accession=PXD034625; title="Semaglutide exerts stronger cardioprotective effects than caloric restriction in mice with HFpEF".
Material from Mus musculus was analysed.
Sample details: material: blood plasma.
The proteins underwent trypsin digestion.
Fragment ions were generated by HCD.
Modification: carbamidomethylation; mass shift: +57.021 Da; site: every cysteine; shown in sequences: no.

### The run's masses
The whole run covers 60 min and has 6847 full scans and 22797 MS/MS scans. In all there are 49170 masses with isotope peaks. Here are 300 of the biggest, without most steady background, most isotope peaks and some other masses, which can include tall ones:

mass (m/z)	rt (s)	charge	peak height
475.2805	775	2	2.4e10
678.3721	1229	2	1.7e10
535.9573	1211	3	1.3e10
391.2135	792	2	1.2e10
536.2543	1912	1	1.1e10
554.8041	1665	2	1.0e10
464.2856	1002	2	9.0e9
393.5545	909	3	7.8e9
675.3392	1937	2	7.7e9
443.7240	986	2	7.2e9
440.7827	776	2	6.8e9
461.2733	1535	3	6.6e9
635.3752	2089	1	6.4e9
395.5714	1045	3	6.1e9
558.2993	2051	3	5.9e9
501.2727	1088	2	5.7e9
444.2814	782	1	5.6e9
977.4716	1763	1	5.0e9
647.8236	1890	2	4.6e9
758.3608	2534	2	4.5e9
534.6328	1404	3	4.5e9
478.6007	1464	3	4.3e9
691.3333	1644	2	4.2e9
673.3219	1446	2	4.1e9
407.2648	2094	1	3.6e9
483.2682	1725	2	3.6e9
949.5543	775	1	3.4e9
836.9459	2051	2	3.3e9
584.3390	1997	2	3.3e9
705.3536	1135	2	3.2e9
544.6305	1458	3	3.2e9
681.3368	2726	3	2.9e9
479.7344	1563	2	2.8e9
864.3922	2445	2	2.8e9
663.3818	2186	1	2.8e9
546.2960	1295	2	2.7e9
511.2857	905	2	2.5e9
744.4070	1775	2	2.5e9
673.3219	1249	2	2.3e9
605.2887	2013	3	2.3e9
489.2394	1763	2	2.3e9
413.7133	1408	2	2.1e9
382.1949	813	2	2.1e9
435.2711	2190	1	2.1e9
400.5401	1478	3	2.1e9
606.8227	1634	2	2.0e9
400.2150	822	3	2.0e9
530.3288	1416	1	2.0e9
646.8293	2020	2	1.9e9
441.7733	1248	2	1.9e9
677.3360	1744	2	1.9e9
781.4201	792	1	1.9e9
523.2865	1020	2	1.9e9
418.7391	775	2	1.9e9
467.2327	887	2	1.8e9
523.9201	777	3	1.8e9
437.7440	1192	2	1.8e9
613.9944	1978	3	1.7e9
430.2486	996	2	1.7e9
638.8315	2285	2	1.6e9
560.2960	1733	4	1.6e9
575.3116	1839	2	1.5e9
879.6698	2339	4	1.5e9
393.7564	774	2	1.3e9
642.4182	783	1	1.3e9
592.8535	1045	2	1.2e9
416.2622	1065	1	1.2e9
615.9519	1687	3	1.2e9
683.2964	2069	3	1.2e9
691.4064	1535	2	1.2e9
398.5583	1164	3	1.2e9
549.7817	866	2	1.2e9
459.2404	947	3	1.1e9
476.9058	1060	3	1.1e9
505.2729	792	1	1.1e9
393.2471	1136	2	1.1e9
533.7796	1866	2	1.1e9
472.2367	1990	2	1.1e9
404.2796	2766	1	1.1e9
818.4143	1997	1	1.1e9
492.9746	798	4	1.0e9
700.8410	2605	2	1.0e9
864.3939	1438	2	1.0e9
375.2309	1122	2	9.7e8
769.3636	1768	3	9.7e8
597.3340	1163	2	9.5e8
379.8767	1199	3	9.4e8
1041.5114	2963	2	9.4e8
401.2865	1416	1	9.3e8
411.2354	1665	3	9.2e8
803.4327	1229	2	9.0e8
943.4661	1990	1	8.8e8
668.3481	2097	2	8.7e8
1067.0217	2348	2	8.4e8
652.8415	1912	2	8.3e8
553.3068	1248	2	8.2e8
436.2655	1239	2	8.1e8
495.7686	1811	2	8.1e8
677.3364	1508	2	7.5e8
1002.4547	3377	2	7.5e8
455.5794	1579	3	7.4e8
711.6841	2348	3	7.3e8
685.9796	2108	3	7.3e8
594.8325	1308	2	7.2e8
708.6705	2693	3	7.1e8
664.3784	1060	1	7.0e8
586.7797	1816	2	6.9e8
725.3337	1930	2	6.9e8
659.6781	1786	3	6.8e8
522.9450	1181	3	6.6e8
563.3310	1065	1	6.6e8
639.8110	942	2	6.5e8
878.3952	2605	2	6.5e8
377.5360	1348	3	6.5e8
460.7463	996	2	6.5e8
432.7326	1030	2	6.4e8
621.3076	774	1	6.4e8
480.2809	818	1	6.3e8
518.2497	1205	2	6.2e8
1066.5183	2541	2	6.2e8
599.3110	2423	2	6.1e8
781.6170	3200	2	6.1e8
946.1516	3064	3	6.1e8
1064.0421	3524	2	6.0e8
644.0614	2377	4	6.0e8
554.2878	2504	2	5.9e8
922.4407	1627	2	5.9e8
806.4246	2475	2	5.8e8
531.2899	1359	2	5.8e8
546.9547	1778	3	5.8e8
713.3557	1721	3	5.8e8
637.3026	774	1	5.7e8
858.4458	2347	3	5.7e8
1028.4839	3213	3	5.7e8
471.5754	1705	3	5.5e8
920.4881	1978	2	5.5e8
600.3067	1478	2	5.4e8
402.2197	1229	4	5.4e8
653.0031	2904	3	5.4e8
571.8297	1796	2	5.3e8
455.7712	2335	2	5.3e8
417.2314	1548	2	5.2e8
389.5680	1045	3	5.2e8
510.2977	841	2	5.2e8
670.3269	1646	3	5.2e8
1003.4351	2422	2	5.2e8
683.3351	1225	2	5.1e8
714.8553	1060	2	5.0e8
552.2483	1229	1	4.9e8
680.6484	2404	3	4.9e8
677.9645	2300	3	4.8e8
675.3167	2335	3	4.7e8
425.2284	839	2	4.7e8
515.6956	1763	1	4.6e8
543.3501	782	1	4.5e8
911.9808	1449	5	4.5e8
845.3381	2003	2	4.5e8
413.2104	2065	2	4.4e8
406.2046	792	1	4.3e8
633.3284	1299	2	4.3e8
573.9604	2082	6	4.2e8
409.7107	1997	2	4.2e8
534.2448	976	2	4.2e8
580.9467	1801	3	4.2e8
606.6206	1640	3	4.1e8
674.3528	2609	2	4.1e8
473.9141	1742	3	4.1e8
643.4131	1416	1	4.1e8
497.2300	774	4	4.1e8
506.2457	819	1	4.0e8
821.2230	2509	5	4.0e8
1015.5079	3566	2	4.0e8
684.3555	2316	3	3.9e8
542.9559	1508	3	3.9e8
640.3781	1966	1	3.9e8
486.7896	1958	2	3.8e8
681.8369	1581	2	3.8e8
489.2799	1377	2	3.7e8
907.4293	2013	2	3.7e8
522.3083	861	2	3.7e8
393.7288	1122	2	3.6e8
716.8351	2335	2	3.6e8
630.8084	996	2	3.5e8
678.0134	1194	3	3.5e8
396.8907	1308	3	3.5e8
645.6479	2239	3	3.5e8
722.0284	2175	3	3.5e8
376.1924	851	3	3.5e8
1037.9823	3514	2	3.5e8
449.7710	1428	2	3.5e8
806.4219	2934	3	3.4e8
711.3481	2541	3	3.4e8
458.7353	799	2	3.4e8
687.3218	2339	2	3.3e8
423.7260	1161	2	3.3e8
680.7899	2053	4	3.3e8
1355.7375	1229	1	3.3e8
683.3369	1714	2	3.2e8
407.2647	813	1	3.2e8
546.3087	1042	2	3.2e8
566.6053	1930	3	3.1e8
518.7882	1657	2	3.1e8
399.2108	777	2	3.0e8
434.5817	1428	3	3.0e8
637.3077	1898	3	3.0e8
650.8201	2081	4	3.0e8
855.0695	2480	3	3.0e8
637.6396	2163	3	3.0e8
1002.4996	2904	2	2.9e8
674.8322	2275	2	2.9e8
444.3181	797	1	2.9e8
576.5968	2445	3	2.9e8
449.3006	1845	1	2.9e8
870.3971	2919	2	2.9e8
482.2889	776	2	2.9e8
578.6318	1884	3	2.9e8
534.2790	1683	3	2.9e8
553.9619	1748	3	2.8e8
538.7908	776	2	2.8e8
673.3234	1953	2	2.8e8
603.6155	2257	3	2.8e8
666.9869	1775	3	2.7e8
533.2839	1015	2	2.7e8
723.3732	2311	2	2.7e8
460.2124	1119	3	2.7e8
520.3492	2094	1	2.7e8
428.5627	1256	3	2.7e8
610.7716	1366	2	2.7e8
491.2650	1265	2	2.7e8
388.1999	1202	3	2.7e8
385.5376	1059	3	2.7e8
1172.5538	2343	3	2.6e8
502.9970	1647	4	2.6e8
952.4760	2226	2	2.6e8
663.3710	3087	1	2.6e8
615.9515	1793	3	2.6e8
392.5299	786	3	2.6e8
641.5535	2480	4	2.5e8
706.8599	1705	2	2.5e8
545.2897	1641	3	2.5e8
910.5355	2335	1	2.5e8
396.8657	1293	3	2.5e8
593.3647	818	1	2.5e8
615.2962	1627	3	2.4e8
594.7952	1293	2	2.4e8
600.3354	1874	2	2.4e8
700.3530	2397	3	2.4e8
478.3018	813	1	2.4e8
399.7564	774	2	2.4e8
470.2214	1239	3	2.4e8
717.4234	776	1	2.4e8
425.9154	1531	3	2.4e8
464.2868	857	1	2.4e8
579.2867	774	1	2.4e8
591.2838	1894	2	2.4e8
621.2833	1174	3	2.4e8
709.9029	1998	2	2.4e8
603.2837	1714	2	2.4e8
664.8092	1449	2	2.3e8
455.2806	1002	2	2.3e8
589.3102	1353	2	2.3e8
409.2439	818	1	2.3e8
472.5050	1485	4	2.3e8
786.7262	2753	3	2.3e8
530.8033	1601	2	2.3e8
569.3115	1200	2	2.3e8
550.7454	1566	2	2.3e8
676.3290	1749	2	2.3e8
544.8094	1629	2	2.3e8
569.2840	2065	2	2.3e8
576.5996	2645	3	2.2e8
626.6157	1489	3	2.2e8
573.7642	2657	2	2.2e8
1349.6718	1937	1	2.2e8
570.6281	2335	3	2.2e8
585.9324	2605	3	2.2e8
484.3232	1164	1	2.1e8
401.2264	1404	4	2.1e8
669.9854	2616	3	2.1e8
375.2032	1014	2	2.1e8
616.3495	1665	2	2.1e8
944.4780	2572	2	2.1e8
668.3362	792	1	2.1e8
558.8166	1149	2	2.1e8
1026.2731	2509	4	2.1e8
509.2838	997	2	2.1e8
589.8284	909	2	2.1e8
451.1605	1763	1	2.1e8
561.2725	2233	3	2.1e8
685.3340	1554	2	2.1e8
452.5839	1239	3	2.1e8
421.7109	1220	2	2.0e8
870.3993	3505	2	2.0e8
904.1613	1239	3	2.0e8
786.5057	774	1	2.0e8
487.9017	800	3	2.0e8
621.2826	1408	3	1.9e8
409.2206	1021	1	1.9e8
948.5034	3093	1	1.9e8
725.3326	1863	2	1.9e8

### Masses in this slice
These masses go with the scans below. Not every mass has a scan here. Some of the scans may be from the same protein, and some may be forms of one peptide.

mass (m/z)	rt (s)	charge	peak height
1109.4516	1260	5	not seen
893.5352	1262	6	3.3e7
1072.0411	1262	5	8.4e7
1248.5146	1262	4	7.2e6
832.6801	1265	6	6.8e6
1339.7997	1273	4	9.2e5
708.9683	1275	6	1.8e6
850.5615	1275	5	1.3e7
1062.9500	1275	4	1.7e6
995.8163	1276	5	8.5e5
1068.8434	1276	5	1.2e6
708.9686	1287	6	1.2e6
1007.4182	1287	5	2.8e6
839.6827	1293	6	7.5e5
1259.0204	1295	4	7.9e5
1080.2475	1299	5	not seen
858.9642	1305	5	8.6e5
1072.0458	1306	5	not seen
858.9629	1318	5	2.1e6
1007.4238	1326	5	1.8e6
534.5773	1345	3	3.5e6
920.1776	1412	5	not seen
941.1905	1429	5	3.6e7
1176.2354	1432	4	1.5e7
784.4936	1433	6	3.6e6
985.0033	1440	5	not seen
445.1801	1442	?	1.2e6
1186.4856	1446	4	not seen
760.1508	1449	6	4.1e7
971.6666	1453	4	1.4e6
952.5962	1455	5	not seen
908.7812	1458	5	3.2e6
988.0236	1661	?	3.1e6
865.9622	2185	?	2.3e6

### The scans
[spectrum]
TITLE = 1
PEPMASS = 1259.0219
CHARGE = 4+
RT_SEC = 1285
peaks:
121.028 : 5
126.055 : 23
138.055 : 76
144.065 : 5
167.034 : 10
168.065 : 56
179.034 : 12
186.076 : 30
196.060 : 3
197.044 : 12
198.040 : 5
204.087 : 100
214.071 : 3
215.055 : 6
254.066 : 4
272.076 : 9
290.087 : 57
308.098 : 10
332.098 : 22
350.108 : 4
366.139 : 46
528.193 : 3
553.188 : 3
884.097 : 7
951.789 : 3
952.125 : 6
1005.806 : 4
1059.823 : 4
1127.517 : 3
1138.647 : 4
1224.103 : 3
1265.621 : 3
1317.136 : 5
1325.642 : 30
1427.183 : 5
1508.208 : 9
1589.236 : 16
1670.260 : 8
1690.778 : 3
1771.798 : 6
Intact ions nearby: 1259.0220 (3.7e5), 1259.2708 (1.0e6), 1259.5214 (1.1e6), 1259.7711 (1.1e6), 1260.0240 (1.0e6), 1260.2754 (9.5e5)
Top candidate: unknown

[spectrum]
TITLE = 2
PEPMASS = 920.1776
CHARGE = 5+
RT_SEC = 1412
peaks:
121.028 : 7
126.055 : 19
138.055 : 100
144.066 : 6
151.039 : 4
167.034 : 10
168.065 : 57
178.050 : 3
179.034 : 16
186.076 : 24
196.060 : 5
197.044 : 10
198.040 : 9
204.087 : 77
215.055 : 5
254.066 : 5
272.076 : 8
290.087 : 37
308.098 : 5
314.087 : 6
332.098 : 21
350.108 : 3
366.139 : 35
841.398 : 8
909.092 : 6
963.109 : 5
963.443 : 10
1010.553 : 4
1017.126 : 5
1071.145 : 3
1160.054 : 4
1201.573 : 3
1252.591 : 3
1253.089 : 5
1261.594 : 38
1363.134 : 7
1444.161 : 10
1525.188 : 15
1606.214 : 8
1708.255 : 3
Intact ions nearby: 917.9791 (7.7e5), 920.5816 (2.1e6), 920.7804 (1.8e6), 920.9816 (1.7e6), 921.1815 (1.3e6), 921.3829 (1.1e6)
Top candidate: unassigned

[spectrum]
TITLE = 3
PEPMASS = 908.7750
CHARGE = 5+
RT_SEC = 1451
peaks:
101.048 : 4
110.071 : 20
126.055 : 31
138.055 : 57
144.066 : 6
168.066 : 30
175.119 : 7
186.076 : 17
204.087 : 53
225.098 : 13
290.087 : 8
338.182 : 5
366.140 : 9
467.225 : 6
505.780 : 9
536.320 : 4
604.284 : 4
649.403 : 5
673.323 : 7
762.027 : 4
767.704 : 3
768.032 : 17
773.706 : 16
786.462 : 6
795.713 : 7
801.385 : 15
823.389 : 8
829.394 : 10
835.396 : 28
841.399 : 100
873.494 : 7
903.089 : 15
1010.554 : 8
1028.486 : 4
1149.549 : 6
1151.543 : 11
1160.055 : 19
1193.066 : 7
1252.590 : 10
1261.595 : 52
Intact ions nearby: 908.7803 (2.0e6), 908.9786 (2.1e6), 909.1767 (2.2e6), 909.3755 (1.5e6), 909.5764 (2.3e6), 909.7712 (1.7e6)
Top candidate: HSIEHFNNNTDHSHLFTLR plus an N-glycan near 2221 Da; its composition is open
Reliability: probable
From: Kininogen-1 (Kng1, O08677)
Annotated peaks: Imm-H (110.07); oxonium HexNAc fragment (138.06); oxonium HexNAc fragment (144.07); oxonium HexNAc-2H2O (168.07); y1 (175.12); oxonium HexNAc-H2O (186.08); oxonium HexNAc (204.09); b2 (225.10); oxonium NeuGc-H2O (290.09); b3 (338.18); oxonium HexHexNAc (366.14); b4 (467.23); y8^2 (505.78); y4 (536.32); b5 (604.28); y5 (649.40); Y0^3 (773.71); y6 (786.46); Y1^3 (841.40); y7 (873.49); y8 (1010.55); Y0^2 (1160.06); Y1^2 (1261.60)

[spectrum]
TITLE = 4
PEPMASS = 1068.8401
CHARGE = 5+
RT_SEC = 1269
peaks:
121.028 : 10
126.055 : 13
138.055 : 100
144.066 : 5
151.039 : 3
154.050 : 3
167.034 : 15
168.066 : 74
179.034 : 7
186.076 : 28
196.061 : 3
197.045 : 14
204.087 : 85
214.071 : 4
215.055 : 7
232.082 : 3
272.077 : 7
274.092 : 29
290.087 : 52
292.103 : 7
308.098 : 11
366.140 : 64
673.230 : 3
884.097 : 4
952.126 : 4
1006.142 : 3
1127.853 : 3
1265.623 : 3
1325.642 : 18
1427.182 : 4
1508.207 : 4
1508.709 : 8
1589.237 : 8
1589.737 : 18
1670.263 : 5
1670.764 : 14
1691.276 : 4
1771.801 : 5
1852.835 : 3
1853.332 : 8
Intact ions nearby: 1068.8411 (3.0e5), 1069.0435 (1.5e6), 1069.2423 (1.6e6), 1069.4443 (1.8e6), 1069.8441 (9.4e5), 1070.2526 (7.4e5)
Top candidate: no peptide assigned

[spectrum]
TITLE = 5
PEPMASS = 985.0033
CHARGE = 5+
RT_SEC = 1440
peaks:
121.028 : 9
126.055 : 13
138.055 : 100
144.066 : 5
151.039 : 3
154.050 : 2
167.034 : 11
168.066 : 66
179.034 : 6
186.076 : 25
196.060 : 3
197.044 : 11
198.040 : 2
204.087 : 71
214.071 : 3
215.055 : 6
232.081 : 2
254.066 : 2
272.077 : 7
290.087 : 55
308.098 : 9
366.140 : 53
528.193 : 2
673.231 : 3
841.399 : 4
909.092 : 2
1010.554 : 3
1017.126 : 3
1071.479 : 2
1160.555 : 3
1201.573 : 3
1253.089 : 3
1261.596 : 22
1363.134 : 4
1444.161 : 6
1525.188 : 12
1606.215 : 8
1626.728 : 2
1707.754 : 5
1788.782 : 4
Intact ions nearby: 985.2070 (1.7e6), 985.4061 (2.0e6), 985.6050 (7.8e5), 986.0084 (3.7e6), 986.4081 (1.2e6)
Top candidate: no reliable match

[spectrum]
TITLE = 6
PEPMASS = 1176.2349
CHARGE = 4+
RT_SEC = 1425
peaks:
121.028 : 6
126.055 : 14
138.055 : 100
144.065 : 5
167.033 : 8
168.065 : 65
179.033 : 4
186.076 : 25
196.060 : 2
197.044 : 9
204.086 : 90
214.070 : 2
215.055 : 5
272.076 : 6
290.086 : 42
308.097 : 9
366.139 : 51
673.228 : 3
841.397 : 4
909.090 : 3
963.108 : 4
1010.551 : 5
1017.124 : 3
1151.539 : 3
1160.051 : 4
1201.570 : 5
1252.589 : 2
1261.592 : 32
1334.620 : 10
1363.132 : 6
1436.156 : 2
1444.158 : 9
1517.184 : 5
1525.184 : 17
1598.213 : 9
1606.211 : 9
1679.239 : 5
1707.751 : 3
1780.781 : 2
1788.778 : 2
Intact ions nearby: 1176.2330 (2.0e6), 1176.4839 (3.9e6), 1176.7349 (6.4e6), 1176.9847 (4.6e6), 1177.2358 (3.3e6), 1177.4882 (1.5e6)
Top candidate: unknown

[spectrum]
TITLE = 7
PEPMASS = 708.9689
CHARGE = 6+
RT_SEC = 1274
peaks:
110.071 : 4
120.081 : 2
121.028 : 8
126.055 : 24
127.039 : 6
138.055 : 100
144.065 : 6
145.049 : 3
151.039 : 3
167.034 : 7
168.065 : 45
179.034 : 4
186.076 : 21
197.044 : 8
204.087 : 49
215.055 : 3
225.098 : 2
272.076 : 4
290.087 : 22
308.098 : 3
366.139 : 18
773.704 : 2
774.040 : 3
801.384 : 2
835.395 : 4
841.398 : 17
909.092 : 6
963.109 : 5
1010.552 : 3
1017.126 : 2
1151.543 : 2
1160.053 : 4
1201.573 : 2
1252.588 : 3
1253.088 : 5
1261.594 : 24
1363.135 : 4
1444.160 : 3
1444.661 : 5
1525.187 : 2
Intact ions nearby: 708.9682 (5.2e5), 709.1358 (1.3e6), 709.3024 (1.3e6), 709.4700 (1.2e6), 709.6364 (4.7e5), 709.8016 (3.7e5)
Top candidate: no peptide assigned

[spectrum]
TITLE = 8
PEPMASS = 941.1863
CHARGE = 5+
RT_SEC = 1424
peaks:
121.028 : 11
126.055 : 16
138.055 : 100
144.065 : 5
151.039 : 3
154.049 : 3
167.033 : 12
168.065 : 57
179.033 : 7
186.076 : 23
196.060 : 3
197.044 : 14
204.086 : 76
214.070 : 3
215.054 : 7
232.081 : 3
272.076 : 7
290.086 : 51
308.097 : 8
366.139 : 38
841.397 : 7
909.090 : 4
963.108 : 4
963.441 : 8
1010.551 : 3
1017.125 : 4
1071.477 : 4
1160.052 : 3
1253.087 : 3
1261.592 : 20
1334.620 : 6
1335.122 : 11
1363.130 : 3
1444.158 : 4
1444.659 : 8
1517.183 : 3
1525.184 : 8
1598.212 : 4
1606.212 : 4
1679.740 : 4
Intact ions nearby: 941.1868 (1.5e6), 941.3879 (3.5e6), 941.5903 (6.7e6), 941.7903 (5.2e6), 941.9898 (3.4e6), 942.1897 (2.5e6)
Top candidate: not identified

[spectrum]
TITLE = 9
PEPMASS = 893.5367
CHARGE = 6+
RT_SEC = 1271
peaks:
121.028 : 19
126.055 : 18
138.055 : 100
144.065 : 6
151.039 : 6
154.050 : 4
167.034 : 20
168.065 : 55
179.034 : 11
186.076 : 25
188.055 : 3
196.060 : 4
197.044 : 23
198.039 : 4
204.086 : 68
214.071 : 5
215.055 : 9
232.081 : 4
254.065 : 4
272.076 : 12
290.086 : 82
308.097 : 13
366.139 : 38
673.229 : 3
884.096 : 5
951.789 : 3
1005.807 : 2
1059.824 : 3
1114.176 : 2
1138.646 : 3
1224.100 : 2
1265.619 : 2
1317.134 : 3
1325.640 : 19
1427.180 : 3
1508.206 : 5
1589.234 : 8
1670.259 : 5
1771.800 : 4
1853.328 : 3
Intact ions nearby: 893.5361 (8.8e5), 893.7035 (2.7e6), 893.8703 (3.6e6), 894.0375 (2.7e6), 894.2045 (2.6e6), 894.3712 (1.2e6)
Top candidate: unassigned

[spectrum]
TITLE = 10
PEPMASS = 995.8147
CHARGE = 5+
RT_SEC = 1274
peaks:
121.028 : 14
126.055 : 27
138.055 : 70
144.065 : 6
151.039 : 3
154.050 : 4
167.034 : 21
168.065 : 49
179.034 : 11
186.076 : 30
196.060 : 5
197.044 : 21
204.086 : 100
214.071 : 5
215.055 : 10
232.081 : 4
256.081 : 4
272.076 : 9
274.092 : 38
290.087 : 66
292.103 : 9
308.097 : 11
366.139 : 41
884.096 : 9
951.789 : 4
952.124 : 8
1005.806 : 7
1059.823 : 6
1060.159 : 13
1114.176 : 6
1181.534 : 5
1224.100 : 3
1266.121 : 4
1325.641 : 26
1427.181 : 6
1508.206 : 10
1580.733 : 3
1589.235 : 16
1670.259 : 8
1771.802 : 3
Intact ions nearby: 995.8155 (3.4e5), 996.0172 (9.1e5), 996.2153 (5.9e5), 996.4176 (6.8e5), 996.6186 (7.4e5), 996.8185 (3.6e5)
Top candidate: unassigned

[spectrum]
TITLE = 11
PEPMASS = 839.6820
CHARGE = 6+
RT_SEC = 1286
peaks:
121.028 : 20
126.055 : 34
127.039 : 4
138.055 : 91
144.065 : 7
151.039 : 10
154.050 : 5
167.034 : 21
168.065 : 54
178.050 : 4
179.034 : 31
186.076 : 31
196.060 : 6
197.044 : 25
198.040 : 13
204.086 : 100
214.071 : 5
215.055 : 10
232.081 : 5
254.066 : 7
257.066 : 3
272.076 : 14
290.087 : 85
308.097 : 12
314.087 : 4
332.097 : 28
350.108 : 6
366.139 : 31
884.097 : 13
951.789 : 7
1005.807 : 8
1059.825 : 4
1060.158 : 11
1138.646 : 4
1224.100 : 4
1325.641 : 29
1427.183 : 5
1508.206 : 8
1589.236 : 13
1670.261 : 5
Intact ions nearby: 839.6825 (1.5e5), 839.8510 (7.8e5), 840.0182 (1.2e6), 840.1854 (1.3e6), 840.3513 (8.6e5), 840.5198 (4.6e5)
Top candidate: no confident match

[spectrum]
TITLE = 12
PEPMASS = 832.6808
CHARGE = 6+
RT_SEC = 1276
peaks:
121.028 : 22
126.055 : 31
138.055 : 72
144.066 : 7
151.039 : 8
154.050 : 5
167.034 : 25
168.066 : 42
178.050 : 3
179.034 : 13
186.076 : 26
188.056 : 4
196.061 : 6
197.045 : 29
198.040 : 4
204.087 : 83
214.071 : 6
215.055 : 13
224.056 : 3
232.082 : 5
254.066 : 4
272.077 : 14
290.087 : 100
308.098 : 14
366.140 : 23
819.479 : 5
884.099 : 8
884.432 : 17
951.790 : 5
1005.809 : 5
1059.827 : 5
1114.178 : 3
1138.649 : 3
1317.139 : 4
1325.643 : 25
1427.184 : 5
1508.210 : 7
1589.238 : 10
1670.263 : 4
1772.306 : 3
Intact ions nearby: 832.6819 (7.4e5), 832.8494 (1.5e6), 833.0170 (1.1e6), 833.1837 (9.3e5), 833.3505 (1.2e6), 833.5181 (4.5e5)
Top candidate: none found

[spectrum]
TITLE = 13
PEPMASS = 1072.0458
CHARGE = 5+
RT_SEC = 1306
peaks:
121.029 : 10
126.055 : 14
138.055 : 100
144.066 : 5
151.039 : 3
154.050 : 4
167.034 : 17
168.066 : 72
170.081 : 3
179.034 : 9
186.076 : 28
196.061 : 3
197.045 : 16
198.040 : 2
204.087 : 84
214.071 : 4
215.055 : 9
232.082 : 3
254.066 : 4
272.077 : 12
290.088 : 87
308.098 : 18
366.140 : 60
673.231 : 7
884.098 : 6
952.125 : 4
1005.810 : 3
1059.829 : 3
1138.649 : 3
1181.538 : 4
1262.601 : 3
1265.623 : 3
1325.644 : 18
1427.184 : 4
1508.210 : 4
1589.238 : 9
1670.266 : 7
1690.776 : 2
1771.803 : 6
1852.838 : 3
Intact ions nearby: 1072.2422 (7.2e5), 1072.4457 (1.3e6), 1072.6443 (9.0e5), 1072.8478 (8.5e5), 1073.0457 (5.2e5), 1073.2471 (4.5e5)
Top candidate: not identified

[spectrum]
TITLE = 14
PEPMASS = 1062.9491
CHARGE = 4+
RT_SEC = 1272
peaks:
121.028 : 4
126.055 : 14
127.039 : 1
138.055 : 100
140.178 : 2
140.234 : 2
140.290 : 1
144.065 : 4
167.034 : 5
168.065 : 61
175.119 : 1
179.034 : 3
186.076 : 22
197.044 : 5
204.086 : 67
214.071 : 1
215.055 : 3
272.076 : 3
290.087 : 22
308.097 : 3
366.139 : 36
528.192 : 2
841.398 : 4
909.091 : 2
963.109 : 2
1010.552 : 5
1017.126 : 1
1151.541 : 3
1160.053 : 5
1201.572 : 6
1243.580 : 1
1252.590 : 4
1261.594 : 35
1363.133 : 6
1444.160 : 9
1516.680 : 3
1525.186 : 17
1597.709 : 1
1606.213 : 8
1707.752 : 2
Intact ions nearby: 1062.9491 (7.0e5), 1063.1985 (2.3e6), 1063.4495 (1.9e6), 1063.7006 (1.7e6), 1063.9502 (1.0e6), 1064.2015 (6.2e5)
Top candidate: unknown

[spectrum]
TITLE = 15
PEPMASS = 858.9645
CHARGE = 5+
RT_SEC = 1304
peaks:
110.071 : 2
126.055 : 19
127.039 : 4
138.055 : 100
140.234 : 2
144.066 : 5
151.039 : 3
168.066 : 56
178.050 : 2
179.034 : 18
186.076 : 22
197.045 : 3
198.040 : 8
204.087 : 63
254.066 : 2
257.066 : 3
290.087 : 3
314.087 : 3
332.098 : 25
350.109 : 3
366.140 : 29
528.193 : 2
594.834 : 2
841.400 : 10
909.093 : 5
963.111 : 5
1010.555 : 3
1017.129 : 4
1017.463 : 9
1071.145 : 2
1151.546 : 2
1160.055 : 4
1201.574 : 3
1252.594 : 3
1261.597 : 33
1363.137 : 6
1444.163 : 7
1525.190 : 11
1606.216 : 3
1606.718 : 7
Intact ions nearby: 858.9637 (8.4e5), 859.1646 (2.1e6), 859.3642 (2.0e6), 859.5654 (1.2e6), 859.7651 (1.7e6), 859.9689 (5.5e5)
Top candidate: no confident match

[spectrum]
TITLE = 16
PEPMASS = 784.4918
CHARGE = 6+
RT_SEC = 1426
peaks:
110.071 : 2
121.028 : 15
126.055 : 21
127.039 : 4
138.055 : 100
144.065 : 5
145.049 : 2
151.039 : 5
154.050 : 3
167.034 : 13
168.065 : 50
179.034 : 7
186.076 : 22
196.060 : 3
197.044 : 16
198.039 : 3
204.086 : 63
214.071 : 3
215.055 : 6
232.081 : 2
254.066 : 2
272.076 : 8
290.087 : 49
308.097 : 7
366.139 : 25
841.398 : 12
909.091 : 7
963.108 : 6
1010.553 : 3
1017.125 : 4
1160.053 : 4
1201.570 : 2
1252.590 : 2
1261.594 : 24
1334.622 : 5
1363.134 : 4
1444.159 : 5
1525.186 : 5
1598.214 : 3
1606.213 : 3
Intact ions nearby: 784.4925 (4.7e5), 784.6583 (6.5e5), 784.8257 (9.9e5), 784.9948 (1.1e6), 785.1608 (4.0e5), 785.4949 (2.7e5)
Top candidate: no peptide assigned

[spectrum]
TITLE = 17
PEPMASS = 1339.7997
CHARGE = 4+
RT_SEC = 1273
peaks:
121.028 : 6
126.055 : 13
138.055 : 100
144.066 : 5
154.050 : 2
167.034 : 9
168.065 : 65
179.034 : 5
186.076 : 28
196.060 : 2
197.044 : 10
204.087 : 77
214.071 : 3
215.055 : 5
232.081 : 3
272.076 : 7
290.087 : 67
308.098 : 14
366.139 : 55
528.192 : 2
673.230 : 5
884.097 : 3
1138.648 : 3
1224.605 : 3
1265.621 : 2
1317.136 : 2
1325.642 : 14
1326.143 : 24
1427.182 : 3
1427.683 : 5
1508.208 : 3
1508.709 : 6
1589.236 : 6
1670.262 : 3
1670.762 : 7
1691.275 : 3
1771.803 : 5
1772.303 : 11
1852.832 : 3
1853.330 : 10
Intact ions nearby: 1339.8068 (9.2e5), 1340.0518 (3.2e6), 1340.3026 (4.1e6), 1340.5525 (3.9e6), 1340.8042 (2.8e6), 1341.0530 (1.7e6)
Top candidate: none found

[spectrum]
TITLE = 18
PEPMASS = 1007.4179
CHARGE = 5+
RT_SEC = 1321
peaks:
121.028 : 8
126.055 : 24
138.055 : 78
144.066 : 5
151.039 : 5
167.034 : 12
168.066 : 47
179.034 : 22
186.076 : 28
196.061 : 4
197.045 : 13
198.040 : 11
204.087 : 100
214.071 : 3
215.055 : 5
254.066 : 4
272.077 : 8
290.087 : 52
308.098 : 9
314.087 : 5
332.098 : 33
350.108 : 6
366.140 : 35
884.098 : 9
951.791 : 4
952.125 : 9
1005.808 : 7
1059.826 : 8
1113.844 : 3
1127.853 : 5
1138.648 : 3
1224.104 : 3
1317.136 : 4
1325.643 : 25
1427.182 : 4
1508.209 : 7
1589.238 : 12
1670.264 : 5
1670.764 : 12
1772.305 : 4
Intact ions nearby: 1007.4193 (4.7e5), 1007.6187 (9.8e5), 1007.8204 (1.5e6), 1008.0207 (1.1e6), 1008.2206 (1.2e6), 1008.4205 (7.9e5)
Top candidate: none found

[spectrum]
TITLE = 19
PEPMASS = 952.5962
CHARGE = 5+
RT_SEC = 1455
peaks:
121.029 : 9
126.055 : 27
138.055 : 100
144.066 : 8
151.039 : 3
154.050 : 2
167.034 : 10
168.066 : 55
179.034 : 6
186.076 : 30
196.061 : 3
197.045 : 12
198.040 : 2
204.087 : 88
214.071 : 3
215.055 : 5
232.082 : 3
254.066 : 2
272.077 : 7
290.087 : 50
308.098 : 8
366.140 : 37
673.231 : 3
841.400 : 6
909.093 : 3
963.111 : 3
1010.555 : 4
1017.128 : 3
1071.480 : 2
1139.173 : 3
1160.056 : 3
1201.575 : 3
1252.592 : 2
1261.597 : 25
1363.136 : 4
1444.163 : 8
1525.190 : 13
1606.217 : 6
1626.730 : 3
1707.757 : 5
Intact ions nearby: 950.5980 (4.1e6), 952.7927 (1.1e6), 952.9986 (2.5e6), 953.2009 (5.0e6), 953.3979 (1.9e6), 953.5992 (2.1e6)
Top candidate: unassigned

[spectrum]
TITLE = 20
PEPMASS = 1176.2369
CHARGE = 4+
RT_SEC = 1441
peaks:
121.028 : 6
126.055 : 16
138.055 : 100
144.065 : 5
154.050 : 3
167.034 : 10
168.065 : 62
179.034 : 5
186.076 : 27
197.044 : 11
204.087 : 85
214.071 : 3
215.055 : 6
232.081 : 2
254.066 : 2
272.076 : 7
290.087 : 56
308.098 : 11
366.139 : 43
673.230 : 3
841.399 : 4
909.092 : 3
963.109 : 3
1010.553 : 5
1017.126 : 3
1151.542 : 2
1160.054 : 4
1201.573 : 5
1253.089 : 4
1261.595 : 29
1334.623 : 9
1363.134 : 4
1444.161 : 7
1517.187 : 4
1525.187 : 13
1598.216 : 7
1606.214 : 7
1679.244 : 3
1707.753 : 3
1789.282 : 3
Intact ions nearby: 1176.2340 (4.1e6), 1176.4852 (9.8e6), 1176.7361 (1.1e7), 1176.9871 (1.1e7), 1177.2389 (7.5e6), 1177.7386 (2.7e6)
Top candidate: no reliable match

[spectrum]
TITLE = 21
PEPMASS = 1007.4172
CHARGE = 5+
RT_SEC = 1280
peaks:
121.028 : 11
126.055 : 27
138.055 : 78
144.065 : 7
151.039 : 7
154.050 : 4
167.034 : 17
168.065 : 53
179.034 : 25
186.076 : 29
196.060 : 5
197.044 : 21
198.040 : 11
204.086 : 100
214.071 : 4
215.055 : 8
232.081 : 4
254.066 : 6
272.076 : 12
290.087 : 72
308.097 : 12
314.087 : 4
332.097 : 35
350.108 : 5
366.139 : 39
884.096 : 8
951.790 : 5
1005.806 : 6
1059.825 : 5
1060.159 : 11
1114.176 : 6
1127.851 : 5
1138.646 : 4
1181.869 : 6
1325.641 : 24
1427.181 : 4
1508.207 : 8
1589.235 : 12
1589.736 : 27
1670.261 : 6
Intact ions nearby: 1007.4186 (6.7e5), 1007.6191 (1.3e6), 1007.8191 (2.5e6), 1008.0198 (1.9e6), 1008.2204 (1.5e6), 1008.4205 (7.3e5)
Top candidate: no peptide assigned

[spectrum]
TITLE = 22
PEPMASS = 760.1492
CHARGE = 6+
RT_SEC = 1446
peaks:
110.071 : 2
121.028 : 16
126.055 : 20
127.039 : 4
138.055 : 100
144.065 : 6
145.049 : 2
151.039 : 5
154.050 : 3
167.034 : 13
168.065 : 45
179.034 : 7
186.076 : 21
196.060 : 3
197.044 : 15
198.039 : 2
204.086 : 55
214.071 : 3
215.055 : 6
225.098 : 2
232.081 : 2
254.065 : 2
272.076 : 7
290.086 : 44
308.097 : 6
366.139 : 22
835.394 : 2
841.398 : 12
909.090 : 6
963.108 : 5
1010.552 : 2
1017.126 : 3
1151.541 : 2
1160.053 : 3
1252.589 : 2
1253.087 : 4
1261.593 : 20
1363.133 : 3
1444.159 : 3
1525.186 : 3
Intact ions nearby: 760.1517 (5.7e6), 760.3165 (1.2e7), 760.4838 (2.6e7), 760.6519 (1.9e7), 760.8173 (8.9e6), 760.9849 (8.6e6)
Top candidate: unknown

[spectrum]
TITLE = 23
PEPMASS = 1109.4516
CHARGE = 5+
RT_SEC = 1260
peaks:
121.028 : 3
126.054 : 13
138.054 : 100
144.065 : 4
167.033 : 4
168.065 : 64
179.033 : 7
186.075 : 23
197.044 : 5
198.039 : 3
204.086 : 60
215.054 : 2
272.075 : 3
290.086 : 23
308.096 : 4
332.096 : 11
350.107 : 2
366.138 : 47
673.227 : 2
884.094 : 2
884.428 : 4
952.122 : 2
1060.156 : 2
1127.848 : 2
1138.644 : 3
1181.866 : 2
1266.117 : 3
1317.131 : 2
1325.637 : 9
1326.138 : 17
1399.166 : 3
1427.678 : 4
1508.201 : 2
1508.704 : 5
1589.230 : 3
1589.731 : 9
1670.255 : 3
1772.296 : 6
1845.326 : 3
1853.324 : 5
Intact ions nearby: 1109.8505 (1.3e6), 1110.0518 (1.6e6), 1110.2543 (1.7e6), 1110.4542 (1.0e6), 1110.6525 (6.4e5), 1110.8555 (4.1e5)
Top candidate: not identified

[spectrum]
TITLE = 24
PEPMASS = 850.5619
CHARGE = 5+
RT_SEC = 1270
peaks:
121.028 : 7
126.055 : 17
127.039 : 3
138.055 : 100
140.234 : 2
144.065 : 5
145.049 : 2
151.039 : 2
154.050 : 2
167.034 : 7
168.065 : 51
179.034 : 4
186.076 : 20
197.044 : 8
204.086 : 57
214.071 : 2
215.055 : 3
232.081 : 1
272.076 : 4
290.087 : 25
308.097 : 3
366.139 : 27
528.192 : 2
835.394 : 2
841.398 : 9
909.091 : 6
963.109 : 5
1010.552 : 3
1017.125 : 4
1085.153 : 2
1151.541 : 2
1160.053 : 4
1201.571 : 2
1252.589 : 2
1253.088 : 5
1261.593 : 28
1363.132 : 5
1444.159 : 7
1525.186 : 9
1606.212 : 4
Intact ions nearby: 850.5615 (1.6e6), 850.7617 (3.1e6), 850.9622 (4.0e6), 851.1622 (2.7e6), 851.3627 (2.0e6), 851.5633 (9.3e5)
Top candidate: unassigned

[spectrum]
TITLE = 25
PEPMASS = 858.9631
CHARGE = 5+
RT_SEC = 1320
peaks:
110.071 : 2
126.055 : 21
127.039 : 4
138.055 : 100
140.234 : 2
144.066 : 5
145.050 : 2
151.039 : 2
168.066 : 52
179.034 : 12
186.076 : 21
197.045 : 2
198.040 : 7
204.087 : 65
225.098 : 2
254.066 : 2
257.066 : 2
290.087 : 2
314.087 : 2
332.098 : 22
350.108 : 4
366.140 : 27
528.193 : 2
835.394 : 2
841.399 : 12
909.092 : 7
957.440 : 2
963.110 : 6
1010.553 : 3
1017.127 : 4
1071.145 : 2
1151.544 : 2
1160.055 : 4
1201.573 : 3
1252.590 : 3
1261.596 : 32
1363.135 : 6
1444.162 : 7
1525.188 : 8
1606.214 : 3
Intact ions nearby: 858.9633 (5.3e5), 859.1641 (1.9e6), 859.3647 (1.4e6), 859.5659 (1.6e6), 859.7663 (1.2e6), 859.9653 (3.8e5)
Top candidate: no reliable match

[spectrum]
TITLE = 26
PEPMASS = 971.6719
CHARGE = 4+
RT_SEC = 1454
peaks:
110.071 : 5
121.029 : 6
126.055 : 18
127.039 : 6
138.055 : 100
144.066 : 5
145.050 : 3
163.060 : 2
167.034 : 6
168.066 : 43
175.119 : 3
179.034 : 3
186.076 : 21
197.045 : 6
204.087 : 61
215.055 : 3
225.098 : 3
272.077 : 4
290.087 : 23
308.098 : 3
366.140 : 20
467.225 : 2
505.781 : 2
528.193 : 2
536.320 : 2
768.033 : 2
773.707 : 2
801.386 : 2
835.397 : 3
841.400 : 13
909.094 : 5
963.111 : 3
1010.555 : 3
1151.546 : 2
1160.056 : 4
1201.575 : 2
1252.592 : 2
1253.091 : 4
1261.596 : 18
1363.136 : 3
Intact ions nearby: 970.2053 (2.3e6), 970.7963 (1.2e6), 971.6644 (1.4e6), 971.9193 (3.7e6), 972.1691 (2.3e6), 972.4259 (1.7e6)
Top candidate: HSIEHFNN[Glycan:HexNAc3Hex4NeuGc1]NTDHSHLFTLR
Reliability: probable
From: Kininogen-1 (Kng1, O08677)
Annotated peaks: Imm-H (110.07); oxonium HexNAc fragment (138.06); oxonium HexNAc fragment (144.07); oxonium HexNAc-2H2O (168.07); y1 (175.12); oxonium HexNAc-H2O (186.08); oxonium HexNAc (204.09); b2 (225.10); oxonium NeuGc-H2O (290.09); oxonium NeuGc (308.10); oxonium HexHexNAc (366.14); b4 (467.23); y8^2 (505.78); oxonium Hex2HexNAc (528.19); y4 (536.32); Y0^3 (773.71); Y1^3 (841.40); Y2^3 (909.09); Y3^3 (963.11); y8 (1010.56); Y0^2 (1160.06); Y1^2 (1261.60); Y2^2 (1363.14)

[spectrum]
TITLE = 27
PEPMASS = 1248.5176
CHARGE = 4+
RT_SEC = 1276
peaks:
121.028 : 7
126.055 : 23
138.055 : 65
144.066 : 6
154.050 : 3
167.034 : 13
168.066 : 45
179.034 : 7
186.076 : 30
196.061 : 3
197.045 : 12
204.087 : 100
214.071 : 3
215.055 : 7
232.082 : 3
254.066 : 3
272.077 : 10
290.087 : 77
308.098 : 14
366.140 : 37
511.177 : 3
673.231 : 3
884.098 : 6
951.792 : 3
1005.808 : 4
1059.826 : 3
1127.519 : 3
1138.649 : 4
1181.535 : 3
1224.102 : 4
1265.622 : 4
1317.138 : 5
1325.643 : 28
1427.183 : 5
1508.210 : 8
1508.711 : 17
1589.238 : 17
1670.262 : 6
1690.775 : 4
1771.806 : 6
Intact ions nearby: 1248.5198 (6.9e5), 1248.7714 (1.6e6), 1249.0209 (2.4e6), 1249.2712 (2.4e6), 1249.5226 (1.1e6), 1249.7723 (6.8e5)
Top candidate: no peptide assigned

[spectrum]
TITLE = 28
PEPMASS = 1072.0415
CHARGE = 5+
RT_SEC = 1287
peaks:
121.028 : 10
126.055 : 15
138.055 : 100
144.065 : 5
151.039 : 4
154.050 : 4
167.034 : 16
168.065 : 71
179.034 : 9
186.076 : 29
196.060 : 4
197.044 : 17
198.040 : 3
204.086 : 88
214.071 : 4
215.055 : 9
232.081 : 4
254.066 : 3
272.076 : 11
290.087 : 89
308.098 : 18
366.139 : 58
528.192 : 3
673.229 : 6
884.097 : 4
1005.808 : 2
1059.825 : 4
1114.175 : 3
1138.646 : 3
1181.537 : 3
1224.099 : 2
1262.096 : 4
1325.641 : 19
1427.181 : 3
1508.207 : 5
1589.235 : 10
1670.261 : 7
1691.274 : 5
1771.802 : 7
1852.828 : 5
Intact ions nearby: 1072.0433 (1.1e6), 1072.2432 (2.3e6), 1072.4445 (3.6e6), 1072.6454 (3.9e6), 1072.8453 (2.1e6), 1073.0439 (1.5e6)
Top candidate: none found

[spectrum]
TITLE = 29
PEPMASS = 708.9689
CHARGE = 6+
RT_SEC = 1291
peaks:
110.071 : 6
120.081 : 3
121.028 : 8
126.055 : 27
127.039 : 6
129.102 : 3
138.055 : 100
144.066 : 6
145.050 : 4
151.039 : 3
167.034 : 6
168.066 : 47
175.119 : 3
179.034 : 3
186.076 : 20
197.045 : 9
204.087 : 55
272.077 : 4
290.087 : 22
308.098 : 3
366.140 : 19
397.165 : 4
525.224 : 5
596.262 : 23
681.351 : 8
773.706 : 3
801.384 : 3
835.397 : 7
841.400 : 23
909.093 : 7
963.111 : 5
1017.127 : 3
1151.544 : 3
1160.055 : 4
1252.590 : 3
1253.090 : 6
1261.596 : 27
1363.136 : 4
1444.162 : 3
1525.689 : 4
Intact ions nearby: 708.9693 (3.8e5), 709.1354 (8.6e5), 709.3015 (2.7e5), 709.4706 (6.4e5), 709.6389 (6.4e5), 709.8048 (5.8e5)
Top candidate: unknown

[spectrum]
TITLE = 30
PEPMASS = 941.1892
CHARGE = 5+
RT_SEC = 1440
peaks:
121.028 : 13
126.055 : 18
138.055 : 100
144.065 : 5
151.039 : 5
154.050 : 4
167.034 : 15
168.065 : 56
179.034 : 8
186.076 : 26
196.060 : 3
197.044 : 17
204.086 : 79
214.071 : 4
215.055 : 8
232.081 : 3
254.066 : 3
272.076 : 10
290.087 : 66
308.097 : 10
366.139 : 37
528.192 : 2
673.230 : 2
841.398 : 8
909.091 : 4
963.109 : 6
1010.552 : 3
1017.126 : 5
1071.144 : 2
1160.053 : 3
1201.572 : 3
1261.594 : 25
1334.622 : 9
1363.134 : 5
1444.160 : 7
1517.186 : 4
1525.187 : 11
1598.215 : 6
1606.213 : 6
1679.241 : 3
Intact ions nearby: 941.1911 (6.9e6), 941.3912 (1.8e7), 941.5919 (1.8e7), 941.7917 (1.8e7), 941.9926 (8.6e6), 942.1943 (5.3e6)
Top candidate: none found

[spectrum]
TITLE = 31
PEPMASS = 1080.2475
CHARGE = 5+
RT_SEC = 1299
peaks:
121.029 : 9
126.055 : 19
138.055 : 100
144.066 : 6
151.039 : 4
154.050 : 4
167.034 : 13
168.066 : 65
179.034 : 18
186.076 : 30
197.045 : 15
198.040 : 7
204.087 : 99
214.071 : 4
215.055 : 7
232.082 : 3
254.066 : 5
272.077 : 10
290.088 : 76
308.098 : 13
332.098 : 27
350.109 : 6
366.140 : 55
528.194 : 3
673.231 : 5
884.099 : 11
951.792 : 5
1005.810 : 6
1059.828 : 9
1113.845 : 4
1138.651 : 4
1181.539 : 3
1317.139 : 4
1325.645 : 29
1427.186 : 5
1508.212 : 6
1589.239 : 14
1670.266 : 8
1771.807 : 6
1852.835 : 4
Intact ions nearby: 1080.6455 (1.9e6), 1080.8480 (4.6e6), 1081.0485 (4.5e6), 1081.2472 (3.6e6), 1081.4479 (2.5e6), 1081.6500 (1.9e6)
Top candidate: not identified

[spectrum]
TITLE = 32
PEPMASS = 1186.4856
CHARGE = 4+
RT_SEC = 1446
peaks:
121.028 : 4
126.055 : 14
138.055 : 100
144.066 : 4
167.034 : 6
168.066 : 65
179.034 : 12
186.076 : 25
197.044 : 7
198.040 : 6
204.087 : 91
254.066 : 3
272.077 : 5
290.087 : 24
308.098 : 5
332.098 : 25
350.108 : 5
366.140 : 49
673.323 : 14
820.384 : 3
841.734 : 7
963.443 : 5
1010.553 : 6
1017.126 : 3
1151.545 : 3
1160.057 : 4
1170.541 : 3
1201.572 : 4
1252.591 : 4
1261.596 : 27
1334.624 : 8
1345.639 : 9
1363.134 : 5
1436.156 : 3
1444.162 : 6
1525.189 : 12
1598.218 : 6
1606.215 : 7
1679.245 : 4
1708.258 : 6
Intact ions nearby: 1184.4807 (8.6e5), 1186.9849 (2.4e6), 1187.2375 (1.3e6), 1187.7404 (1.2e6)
Top candidate: unknown

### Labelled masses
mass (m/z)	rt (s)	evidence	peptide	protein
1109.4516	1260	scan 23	no label	-
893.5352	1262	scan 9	no label	-
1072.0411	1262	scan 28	no label	-
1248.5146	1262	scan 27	no label	-
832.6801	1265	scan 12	no label	-
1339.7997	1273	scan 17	no label	-
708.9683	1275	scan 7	no label	-
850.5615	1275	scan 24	no label	-
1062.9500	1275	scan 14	no label	-
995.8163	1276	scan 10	no label	-
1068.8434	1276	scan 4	no label	-
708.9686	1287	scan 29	no label	-
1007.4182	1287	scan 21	no label	-
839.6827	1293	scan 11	no label	-
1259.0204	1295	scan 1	no label	-
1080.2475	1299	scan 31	no label	-
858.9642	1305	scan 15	no label	-
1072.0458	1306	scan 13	no label	-
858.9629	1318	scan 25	no label	-
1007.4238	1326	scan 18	no label	-
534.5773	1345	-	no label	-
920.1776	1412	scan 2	no label	-
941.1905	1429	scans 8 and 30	no label	-
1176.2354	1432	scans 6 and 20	no label	-
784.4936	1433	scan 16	no label	-
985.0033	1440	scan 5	no label	-
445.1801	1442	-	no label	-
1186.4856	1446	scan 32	no label	-
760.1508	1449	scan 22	no label	-
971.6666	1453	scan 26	HSIEHFNN[Glycan:HexNAc3Hex4NeuGc1]NTDHSHLFTLR	Kng1
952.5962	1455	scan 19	no label	-
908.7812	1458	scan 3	HSIEHFNNNTDHSHLFTLR with an N-glycan of about 2221 Da, composition not settled	Kng1
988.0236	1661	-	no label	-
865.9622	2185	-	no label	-